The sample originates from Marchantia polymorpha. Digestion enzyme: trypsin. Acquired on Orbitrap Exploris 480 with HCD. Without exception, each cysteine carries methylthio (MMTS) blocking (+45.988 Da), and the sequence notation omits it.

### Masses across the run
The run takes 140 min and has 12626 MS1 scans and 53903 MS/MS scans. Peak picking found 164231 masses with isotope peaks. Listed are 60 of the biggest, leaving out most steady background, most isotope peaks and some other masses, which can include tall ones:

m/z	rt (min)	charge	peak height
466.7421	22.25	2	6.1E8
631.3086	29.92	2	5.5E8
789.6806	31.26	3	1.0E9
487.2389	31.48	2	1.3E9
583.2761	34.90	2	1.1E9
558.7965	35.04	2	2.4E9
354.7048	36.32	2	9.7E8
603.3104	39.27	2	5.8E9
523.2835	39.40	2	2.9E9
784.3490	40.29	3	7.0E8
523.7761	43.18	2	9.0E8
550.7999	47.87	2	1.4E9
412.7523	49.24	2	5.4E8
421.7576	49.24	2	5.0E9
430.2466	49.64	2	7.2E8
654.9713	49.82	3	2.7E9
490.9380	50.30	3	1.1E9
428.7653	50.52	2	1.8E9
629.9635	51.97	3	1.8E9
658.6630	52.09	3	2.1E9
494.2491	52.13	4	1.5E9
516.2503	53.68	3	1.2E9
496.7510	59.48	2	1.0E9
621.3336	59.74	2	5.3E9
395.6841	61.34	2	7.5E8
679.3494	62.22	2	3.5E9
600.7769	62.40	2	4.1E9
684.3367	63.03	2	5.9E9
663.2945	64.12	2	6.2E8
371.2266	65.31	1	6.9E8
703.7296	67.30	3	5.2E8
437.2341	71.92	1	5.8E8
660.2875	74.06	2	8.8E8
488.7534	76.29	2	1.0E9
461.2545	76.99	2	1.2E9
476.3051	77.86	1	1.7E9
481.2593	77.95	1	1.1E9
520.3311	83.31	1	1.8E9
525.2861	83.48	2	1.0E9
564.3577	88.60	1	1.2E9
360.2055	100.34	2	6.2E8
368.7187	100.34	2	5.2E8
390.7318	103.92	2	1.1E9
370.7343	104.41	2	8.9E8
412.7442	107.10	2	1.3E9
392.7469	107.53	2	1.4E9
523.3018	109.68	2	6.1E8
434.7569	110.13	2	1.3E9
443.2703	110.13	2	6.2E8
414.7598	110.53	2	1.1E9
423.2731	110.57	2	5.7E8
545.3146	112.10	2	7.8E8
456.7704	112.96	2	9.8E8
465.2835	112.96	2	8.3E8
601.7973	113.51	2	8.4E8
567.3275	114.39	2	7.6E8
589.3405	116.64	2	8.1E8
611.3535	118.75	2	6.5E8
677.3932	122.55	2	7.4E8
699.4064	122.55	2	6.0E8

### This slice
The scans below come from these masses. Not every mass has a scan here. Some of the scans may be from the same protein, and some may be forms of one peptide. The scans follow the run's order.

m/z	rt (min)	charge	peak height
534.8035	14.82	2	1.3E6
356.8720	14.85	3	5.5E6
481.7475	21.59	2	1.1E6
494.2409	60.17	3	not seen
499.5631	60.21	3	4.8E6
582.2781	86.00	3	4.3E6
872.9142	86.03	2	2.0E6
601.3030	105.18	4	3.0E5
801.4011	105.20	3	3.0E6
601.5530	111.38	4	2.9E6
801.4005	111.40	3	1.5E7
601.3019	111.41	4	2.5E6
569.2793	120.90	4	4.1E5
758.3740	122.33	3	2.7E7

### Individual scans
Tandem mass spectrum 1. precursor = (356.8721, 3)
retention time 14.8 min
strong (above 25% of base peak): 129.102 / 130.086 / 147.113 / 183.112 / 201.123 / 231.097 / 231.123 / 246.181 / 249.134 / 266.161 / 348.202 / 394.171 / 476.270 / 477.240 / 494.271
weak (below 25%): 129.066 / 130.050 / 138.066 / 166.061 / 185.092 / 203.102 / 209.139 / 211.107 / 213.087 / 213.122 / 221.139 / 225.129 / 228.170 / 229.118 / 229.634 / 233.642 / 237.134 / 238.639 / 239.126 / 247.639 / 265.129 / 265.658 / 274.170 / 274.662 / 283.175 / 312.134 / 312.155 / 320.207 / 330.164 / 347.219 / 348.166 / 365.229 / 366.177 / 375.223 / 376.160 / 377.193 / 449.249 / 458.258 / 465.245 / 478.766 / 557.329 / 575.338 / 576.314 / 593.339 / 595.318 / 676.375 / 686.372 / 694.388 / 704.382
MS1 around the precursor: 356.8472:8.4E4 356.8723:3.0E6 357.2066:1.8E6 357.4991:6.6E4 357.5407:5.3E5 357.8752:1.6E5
Best hit: KHVEVTEVK - confident
Fragment assignments: 147.113 y1 | 246.181 y2 | 375.223 y3 | 476.270 y4 | 238.639 y4++ | 575.338 y5 | 704.382 y6 | 266.161 b2 | 365.229 b3 | 494.271 b4 | 247.639 b4++ | 593.339 b5 | 694.388 b6 | 129.102 y1-H2O | 130.086 y1-NH3 | 228.170 y2-H2O | 458.258 y4-H2O | 229.634 y4-H2O++ | 557.329 y5-H2O | 686.372 y6-H2O | 249.134 b2-NH3 | 347.219 b3-H2O | 348.202 b3-NH3 | 477.240 b4-NH3 | 239.126 b4-NH3++ | 576.314 b5-NH3 | 676.375 b6-H2O | 183.112 internal-VT-H2O | 201.123 internal-VT | 203.102 internal-TE-CO | 209.139 internal-HV-CO | 211.107 internal-VE-H2O | 213.087 internal-TE-H2O | 229.118 internal-VE | 231.097 internal-TE | 237.134 internal-HV | 312.155 internal-EVT-H2O | 330.164 internal-EVT | 348.166 internal-HVE-H2O | 366.177 internal-HVE | 465.245 internal-HVEV

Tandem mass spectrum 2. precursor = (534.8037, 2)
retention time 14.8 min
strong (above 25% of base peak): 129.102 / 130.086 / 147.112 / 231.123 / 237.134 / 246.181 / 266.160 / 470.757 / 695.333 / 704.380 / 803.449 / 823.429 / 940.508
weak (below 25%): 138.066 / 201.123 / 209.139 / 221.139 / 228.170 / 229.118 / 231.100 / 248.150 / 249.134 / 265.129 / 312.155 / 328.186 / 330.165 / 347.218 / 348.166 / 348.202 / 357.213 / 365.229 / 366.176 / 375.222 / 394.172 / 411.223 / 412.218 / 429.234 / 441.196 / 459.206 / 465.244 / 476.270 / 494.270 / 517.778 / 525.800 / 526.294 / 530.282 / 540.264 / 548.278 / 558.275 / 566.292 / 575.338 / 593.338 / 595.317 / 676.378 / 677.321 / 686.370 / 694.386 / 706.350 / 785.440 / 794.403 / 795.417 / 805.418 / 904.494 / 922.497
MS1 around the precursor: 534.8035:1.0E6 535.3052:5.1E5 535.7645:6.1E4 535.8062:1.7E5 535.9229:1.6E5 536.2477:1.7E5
The same neutral mass as scan 1, at another charge and at about the same time. Shared peaks include scan 1's b5, b6, y1, y2, y3, y4, y5 and y6.
Best hit: KHVEVTEVK - confident
Fragment assignments: 147.112 y1 | 246.181 y2 | 375.222 y3 | 476.270 y4 | 575.338 y5 | 704.380 y6 | 803.449 y7 | 940.508 y8 | 470.757 y8++ | 266.160 b2 | 365.229 b3 | 494.270 b4 | 593.338 b5 | 694.386 b6 | 823.429 b7 | 412.218 b7++ | 922.497 b8 | 129.102 y1-H2O | 130.086 y1-NH3 | 228.170 y2-H2O | 357.213 y3-H2O | 686.370 y6-H2O | 785.440 y7-H2O | 248.150 b2-H2O | 249.134 b2-NH3 | 347.218 b3-H2O | 348.202 b3-NH3 | 676.378 b6-H2O | 805.418 b7-H2O | 904.494 b8-H2O | 525.800 precursor-H2O++ | 526.294 precursor-NH3++ | 201.123 internal-VT | 209.139 internal-HV-CO | 229.118 internal-VE | 237.134 internal-HV | 312.155 internal-EVT-H2O | 328.186 internal-VEV | 330.165 internal-EVT | 348.166 internal-HVE-H2O | 366.176 internal-HVE | 429.234 internal-VEVT | 459.206 internal-EVTE | 465.244 internal-HVEV

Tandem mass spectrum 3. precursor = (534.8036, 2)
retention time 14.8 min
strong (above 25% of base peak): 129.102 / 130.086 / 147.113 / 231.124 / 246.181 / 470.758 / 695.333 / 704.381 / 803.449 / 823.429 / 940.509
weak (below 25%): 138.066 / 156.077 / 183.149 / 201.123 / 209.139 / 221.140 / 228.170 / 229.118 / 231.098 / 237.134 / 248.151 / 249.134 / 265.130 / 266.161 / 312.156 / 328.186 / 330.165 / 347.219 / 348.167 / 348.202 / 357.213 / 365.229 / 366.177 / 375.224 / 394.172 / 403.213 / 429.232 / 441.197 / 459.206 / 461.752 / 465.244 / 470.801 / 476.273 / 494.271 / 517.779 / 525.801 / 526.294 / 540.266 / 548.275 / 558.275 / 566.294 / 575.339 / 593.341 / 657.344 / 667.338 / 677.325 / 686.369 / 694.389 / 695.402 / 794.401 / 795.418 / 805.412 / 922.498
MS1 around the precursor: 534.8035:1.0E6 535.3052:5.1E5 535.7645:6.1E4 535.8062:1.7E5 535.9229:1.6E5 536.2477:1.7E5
Same precursor as scan 2 and at about the same time. The peaks in common include scan 2's y2, y3, y4, y5, y6, y7, y8 and y8++.
Best hit: KHVEVTEVK - confident
Fragment assignments: 147.113 y1 | 246.181 y2 | 375.224 y3 | 476.273 y4 | 575.339 y5 | 704.381 y6 | 803.449 y7 | 940.509 y8 | 470.758 y8++ | 266.161 b2 | 365.229 b3 | 494.271 b4 | 593.341 b5 | 694.389 b6 | 823.429 b7 | 922.498 b8 | 461.752 b8++ | 129.102 y1-H2O | 130.086 y1-NH3 | 228.170 y2-H2O | 357.213 y3-H2O | 686.369 y6-H2O | 248.151 b2-H2O | 249.134 b2-NH3 | 347.219 b3-H2O | 348.202 b3-NH3 | 805.412 b7-H2O | 403.213 b7-H2O++ | 525.801 precursor-H2O++ | 526.294 precursor-NH3++ | 201.123 internal-VT | 209.139 internal-HV-CO | 229.118 internal-VE | 231.098 internal-TE | 237.134 internal-HV | 312.156 internal-EVT-H2O | 328.186 internal-VEV | 330.165 internal-EVT | 348.167 internal-HVE-H2O | 366.177 internal-HVE | 429.232 internal-VEVT | 459.206 internal-EVTE | 465.244 internal-HVEV

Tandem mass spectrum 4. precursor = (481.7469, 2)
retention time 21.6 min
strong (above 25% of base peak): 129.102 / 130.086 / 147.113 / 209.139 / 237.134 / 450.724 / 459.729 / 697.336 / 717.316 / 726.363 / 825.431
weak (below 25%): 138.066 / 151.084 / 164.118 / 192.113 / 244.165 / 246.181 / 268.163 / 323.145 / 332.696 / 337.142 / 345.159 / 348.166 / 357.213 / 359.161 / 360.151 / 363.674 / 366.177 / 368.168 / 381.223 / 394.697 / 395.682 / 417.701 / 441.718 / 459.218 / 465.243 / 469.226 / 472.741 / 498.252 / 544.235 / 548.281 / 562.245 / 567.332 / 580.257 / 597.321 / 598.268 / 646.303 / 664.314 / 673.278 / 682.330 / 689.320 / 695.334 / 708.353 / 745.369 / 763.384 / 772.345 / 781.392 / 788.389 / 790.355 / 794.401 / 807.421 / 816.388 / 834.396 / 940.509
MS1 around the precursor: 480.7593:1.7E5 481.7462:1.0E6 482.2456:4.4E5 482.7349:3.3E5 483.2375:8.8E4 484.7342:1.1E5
Compared with scan 3, this peptide measures about 106.11 Da lighter. Recurring here: that scan's y1 and y2. Shifted by that mass: scan 3's b7 to 717.316 (b6 here), b8 to 816.388 (b7 here).
Best hit: HVEVTEVK with a sodium ion in place of a proton (+21.982 Da) (unlocalised) - probable
Fragment assignments: 147.113 y1 | 246.181 y2 | 498.252 y4 | 597.321 y5 | 726.363 y6 | 825.431 y7 | 237.134 b2 | 366.177 b3 | 465.243 b4 | 717.316 b6 | 359.161 b6++ | 816.388 b7 | 129.102 y1-H2O | 130.086 y1-NH3 | 708.353 y6-H2O | 807.421 y7-H2O | 348.166 b3-H2O | 548.281 b5-H2O | 209.139 a2 | 689.320 a6 | 788.389 a7 | 472.741 precursor-H2O++

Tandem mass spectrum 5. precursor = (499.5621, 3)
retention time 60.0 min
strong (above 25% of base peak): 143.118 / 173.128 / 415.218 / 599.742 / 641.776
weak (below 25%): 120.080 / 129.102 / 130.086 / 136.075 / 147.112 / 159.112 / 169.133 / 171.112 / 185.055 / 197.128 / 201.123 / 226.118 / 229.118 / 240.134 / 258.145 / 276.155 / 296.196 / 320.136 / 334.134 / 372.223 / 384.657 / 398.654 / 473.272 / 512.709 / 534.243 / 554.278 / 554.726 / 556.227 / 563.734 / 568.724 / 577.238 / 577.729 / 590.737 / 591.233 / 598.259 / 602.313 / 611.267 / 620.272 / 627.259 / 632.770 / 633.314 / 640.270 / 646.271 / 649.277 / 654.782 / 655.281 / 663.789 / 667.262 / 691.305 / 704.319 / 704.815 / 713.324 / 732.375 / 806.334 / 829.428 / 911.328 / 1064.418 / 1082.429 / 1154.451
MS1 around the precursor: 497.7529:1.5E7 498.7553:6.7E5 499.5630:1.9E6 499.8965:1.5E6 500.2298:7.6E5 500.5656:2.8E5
Best hit: AVSIEEEVETPQK + a calcium ion in place of two protons (+37.947 Da) (site open) - probable
Fragment assignments: 147.112 y1 | 372.223 y3 | 473.272 y4 | 602.313 y5 | 563.734 y9++ | 620.272 y10++ | 663.789 y11++ | 713.324 y12++ | 171.112 b2 | 258.145 b3 | 667.262 b6 | 129.102 y1-H2O | 130.086 y1-NH3 | 554.726 y9-H2O++ | 611.267 y10-H2O++ | 654.782 y11-H2O++ | 655.281 y11-NH3++ | 704.319 y12-H2O++ | 704.815 y12-NH3++ | 240.134 b3-H2O | 143.118 a2

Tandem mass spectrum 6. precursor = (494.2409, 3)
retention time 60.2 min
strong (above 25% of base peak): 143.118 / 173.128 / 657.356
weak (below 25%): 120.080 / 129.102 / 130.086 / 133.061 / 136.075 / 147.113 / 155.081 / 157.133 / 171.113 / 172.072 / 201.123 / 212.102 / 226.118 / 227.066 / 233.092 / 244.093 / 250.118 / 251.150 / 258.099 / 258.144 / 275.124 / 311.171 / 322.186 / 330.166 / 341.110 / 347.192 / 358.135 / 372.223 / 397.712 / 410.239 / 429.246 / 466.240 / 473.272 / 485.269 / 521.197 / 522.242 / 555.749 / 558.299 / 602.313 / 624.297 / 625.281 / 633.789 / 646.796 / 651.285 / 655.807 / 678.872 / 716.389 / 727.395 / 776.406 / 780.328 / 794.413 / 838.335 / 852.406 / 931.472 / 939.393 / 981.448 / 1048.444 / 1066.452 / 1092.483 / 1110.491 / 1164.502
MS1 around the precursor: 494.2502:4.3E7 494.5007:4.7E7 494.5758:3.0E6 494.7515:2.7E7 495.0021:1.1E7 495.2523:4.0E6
Against scan 5, this peptide measures about 15.96 Da lighter. The peaks in common include that scan's b2, b3, y1, y3, y4 and y5. Shifted by that mass, divided by the ion's charge: that scan's y9++ to 555.749, y11++ to 655.807.
Best hit: AVSIEEEVETPQK with a sodium ion in place of a proton (+21.982 Da) (unlocalised) - probable
Fragment assignments: 147.113 y1 | 372.223 y3 | 473.272 y4 | 602.313 y5 | 852.406 y7 | 981.448 y8 | 1110.491 y9 | 555.749 y9++ | 655.807 y11++ | 171.113 b2 | 258.144 b3 | 129.102 y1-H2O | 130.086 y1-NH3 | 1092.483 y9-H2O | 646.796 y11-H2O++ | 143.118 a2 | 330.166 internal-SIE

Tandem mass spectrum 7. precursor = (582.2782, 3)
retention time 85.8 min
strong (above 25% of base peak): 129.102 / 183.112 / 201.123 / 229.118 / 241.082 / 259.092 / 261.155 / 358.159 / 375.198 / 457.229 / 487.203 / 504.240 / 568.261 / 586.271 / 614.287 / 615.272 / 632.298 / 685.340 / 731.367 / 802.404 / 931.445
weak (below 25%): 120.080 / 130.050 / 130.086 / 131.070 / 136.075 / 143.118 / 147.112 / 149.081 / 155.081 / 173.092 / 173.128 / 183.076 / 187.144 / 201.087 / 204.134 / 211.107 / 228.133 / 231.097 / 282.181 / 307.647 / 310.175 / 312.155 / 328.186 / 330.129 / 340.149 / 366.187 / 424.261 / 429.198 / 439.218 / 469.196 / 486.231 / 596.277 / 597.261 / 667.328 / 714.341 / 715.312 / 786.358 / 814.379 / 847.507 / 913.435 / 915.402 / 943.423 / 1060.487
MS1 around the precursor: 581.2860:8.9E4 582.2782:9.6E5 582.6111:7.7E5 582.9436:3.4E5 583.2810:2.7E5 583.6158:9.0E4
Best hit: EVVEEVEEAVQENGGK - confident
Fragment assignments: 147.112 y1 | 204.134 y2 | 261.155 y3 | 375.198 y4 | 504.240 y5 | 632.298 y6 | 731.367 y7 | 366.187 y7++ | 802.404 y8 | 931.445 y9 | 1060.487 y10 | 229.118 b2 | 328.186 b3 | 457.229 b4 | 586.271 b5 | 685.340 b6 | 814.379 b7 | 943.423 b8 | 129.102 y1-H2O | 130.086 y1-NH3 | 486.231 y5-H2O | 614.287 y6-H2O | 615.272 y6-NH3 | 307.647 y6-H2O++ | 714.341 y7-NH3 | 913.435 y9-H2O | 211.107 b2-H2O | 310.175 b3-H2O | 439.218 b4-H2O | 568.261 b5-H2O | 667.328 b6-H2O | 201.123 a2 | 173.092 internal-EA-CO | 183.076 internal-EA-H2O | 201.087 internal-EA | 228.133 internal-VQ | 231.097 internal-EE-CO | 241.082 internal-EE-H2O | 259.092 internal-EE | 330.129 internal-EEA | 340.149 internal-VEE-H2O | 358.159 internal-VEE | 429.198 internal-VEEA | 487.203 internal-EEVE

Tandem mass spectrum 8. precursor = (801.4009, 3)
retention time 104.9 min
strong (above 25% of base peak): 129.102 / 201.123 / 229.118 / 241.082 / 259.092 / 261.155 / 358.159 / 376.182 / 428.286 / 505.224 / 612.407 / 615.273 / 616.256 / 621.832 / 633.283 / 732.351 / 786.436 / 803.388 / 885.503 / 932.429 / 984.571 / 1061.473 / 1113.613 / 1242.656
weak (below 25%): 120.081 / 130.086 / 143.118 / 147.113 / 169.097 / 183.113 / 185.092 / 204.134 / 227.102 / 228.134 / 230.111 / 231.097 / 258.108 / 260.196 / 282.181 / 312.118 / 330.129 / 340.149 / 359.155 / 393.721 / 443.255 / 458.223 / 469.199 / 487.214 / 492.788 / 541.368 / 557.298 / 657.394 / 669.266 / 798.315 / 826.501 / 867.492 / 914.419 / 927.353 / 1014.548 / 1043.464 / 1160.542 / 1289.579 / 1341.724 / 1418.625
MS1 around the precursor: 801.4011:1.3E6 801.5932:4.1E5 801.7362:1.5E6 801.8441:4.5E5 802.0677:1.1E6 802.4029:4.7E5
Against scan 7, this peptide measures about 657.37 Da heavier. Recurring here: scan 7's y1, y2 and y3.
Best hit: KTVVTQEVVEEVEEAVQEN(deam)GGK - confident
Fragment assignments: 147.113 y1 | 204.134 y2 | 261.155 y3 | 376.182 y4 | 505.224 y5 | 633.283 y6 | 732.351 y7 | 803.388 y8 | 932.429 y9 | 1061.473 y10 | 1160.542 y11 | 1289.579 y12 | 1418.625 y13 | 428.286 b4 | 657.394 b6 | 786.436 b7 | 393.721 b7++ | 885.503 b8 | 443.255 b8++ | 984.571 b9 | 492.788 b9++ | 1113.613 b10 | 1242.656 b11 | 621.832 b11++ | 1341.724 b12 | 129.102 y1-H2O | 130.086 y1-NH3 | 359.155 y4-NH3 | 487.214 y5-H2O | 615.273 y6-H2O | 616.256 y6-NH3 | 914.419 y9-H2O | 1043.464 y10-H2O | 867.492 b8-H2O | 183.113 internal-TV-H2O | 201.123 internal-TV | 228.134 internal-VQ | 229.118 internal-EV | 230.111 internal-TQ | 231.097 internal-EE-CO | 241.082 internal-EE-H2O | 258.108 internal-QE | 259.092 internal-EE | 312.118 internal-EEA-H2O | 330.129 internal-EEA | 340.149 internal-VEE-H2O | 358.159 internal-VEE | 458.223 internal-VTQE

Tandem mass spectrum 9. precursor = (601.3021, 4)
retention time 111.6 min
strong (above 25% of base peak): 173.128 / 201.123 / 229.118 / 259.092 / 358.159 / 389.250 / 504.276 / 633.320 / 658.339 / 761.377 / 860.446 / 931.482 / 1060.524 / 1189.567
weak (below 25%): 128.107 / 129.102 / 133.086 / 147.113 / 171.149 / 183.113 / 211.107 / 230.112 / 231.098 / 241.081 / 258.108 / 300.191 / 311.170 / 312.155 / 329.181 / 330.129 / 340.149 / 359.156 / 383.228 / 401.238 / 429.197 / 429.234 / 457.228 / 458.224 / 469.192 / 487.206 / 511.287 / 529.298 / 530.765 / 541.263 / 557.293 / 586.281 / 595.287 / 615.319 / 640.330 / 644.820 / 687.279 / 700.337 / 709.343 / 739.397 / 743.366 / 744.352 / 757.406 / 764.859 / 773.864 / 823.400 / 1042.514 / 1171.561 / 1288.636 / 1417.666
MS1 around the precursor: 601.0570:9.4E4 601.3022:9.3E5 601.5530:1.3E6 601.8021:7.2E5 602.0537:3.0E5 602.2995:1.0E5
Best hit: TVVTQEVVEEVEEAVQEN(deam)GGKK - confident
Fragment assignments: 147.113 y1 | 389.250 y4 | 504.276 y5 | 633.320 y6 | 761.377 y7 | 860.446 y8 | 931.482 y9 | 1060.524 y10 | 530.765 y10++ | 1189.567 y11 | 595.287 y11++ | 1288.636 y12 | 644.820 y12++ | 1417.666 y13 | 709.343 y13++ | 773.864 y14++ | 823.400 y15++ | 201.123 b2 | 300.191 b3 | 401.238 b4 | 529.298 b5 | 658.339 b6 | 757.406 b7 | 129.102 y1-H2O | 743.366 y7-H2O | 744.352 y7-NH3 | 1042.514 y10-H2O | 1171.561 y11-H2O | 586.281 y11-H2O++ | 700.337 y13-H2O++ | 764.859 y14-H2O++ | 183.113 b2-H2O | 383.228 b4-H2O | 511.287 b5-H2O | 640.330 b6-H2O | 739.397 b7-H2O | 173.128 a2 | 211.107 internal-EV-H2O | 229.118 internal-EV | 230.112 internal-TQ | 231.098 internal-EE-CO | 241.081 internal-EE-H2O | 258.108 internal-QE | 259.092 internal-EE | 311.170 internal-VTQ-H2O | 329.181 internal-VTQ | 330.129 internal-EEA | 340.149 internal-VEE-H2O | 358.159 internal-VEE | 359.156 internal-TQE | 429.197 internal-VEEA | 457.228 internal-EVVE | 458.224 internal-VTQE | 487.206 internal-EEVE

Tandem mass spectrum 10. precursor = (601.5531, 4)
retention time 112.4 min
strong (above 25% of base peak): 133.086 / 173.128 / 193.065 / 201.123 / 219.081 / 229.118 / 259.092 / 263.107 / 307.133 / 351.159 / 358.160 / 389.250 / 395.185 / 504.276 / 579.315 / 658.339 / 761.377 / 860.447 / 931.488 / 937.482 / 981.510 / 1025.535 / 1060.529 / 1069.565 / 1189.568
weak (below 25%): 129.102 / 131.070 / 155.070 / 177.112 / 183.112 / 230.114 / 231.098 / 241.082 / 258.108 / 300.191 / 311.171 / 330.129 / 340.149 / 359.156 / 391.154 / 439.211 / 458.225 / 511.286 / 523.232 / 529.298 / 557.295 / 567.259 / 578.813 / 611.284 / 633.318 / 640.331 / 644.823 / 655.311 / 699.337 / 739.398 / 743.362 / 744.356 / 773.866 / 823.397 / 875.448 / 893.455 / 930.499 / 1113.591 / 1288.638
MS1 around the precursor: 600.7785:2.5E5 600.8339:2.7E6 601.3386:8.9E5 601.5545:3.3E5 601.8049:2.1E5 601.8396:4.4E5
Best hit: TVVTQEVVEEVEEAVQEN(deam)GGKK isolated at M+1 - probable
Fragment assignments: 389.250 y4 | 504.276 y5 | 633.318 y6 | 761.377 y7 | 860.447 y8 | 931.488 y9 | 1060.529 y10 | 1189.568 y11 | 1288.638 y12 | 644.823 y12++ | 773.866 y14++ | 823.397 y15++ | 201.123 b2 | 300.191 b3 | 529.298 b5 | 658.339 b6 | 129.102 y1-H2O | 743.362 y7-H2O | 744.356 y7-NH3 | 183.112 b2-H2O | 511.286 b5-H2O | 640.331 b6-H2O | 739.398 b7-H2O | 173.128 a2 | 330.129 internal-EEA | 340.149 internal-VEE-H2O | 358.160 internal-VEE | 359.156 internal-TQE | 458.225 internal-VTQE

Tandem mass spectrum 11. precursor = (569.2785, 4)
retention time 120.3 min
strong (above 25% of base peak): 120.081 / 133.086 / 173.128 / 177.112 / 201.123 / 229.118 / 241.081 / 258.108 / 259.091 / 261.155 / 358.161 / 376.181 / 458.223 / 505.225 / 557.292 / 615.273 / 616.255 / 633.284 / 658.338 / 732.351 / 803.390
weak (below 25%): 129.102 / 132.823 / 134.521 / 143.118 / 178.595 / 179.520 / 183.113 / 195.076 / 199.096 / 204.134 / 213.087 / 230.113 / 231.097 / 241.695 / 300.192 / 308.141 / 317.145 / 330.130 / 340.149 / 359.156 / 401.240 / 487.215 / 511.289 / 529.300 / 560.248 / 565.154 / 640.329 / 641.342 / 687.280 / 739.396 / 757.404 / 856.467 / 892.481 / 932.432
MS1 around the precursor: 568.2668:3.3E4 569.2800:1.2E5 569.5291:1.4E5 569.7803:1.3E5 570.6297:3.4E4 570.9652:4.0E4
Relative to scan 9, this peptide measures about 128.09 Da lighter. Recurring here: scan 9's b2, b3, b4, b5, b6 and b7. Shifted by that mass: that scan's y4 to 261.155 (y3 here), y5 to 376.181 (y4 here), y6 to 505.225 (y5 here), y7 to 633.284 (y6 here), y8 to 732.351 (y7 here).
Best hit: TVVTQEVVEEVEEAVQEN(deam)GGK - confident
Fragment assignments: 204.134 y2 | 261.155 y3 | 376.181 y4 | 505.225 y5 | 633.284 y6 | 317.145 y6++ | 732.351 y7 | 803.390 y8 | 932.432 y9 | 201.123 b2 | 300.192 b3 | 401.240 b4 | 529.300 b5 | 658.338 b6 | 757.404 b7 | 856.467 b8 | 129.102 y1-H2O | 359.156 y4-NH3 | 487.215 y5-H2O | 615.273 y6-H2O | 616.255 y6-NH3 | 308.141 y6-H2O++ | 183.113 b2-H2O | 511.289 b5-H2O | 640.329 b6-H2O | 739.396 b7-H2O | 173.128 a2 | 229.118 internal-EV | 230.113 internal-TQ | 231.097 internal-EE-CO | 241.081 internal-EE-H2O | 258.108 internal-QE | 259.091 internal-EE | 330.130 internal-EEA | 340.149 internal-VEE-H2O | 358.161 internal-VEE | 458.223 internal-VTQE

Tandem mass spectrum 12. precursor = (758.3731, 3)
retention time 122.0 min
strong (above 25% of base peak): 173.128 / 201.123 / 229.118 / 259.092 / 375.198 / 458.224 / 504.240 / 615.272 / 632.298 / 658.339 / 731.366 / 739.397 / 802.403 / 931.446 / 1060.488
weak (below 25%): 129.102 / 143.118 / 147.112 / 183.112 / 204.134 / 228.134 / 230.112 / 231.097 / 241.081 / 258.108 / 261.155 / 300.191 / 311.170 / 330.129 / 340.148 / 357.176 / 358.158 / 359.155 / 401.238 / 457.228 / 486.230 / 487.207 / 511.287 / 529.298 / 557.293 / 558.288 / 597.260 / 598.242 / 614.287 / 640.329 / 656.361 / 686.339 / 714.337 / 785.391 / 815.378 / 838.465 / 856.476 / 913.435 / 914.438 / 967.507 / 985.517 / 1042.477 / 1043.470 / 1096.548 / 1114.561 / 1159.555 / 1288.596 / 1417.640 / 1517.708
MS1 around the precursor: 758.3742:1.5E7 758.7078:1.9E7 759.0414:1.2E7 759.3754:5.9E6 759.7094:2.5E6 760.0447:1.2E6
Compared with scan 11, this peptide measures about 0.99 Da lighter. The peaks in common include that scan's b2, b3, b4, b5, b6, b8, y2 and y3. Shifted by that mass: that scan's y4 to 375.198, y5 to 504.240, y6 to 632.298, y7 to 731.366, y8 to 802.403.
Best hit: TVVTQEVVEEVEEAVQENGGK - confident
Fragment assignments: 147.112 y1 | 204.134 y2 | 261.155 y3 | 375.198 y4 | 504.240 y5 | 632.298 y6 | 731.366 y7 | 802.403 y8 | 931.446 y9 | 1060.488 y10 | 1159.555 y11 | 1288.596 y12 | 1417.640 y13 | 201.123 b2 | 300.191 b3 | 401.238 b4 | 529.298 b5 | 658.339 b6 | 856.476 b8 | 985.517 b9 | 1114.561 b10 | 129.102 y1-H2O | 486.230 y5-H2O | 614.287 y6-H2O | 615.272 y6-NH3 | 714.337 y7-NH3 | 913.435 y9-H2O | 1042.477 y10-H2O | 1043.470 y10-NH3 | 183.112 b2-H2O | 511.287 b5-H2O | 640.329 b6-H2O | 739.397 b7-H2O | 838.465 b8-H2O | 967.507 b9-H2O | 1096.548 b10-H2O | 173.128 a2 | 228.134 internal-VQ | 229.118 internal-EV | 230.112 internal-TQ | 231.097 internal-EE-CO | 241.081 internal-EE-H2O | 258.108 internal-QE | 259.092 internal-EE | 330.129 internal-EEA | 340.148 internal-VEE-H2O | 357.176 internal-QEV | 358.158 internal-VEE | 359.155 internal-TQE | 457.228 internal-EVVE | 458.224 internal-VTQE

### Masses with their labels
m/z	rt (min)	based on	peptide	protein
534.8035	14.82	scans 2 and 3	KHVEVTEVK	Nucleolar protein 56 (A0A176VUP9)
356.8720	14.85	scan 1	KHVEVTEVK	Nucleolar protein 56 (A0A176VUP9)
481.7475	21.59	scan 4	HVEVTEVK with a sodium ion in place of a proton (+21.982 Da) (unlocalised)	Nucleolar protein 56 (A0A176VUP9)
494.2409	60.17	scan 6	AVSIEEEVETPQK and a sodium ion in place of a proton (+21.982 Da), position not fixed by the fragments	Nucleolar protein 56 (A0A176VUP9)
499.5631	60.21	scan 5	AVSIEEEVETPQK, carrying a calcium ion in place of two protons (+37.947 Da) at an undetermined site	Nucleolar protein 56 (A0A176VUP9)
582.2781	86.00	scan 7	EVVEEVEEAVQENGGK	Nucleolar protein 56 (A0A176VUP9)
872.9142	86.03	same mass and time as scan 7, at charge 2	EVVEEVEEAVQENGGK	Nucleolar protein 56 (A0A176VUP9)
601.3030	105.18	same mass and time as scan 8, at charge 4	KTVVTQEVVEEVEEAVQEN(deam)GGK	Nucleolar protein 56 (A0A176VUP9)
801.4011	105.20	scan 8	KTVVTQEVVEEVEEAVQEN(deam)GGK	Nucleolar protein 56 (A0A176VUP9)
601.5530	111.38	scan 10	TVVTQEVVEEVEEAVQEN(deam)GGKK isolated at M+1	Nucleolar protein 56 (A0A176VUP9)
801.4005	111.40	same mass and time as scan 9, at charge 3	TVVTQEVVEEVEEAVQEN(deam)GGKK	Nucleolar protein 56 (A0A176VUP9)
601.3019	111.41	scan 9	TVVTQEVVEEVEEAVQEN(deam)GGKK	Nucleolar protein 56 (A0A176VUP9)
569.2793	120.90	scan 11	TVVTQEVVEEVEEAVQEN(deam)GGK	Nucleolar protein 56 (A0A176VUP9)
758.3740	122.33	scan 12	TVVTQEVVEEVEEAVQENGGK	Nucleolar protein 56 (A0A176VUP9)

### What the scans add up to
- Scans 1, 2, 3, 4, 5, 6, 7, 8, 9, 10, 11 and 12: 7 peptides of Nucleolar protein 56 (AXG93_2415s1090, A0A176VUP9). These scans cover residues 560-582 and 586-607 of its 618 residues.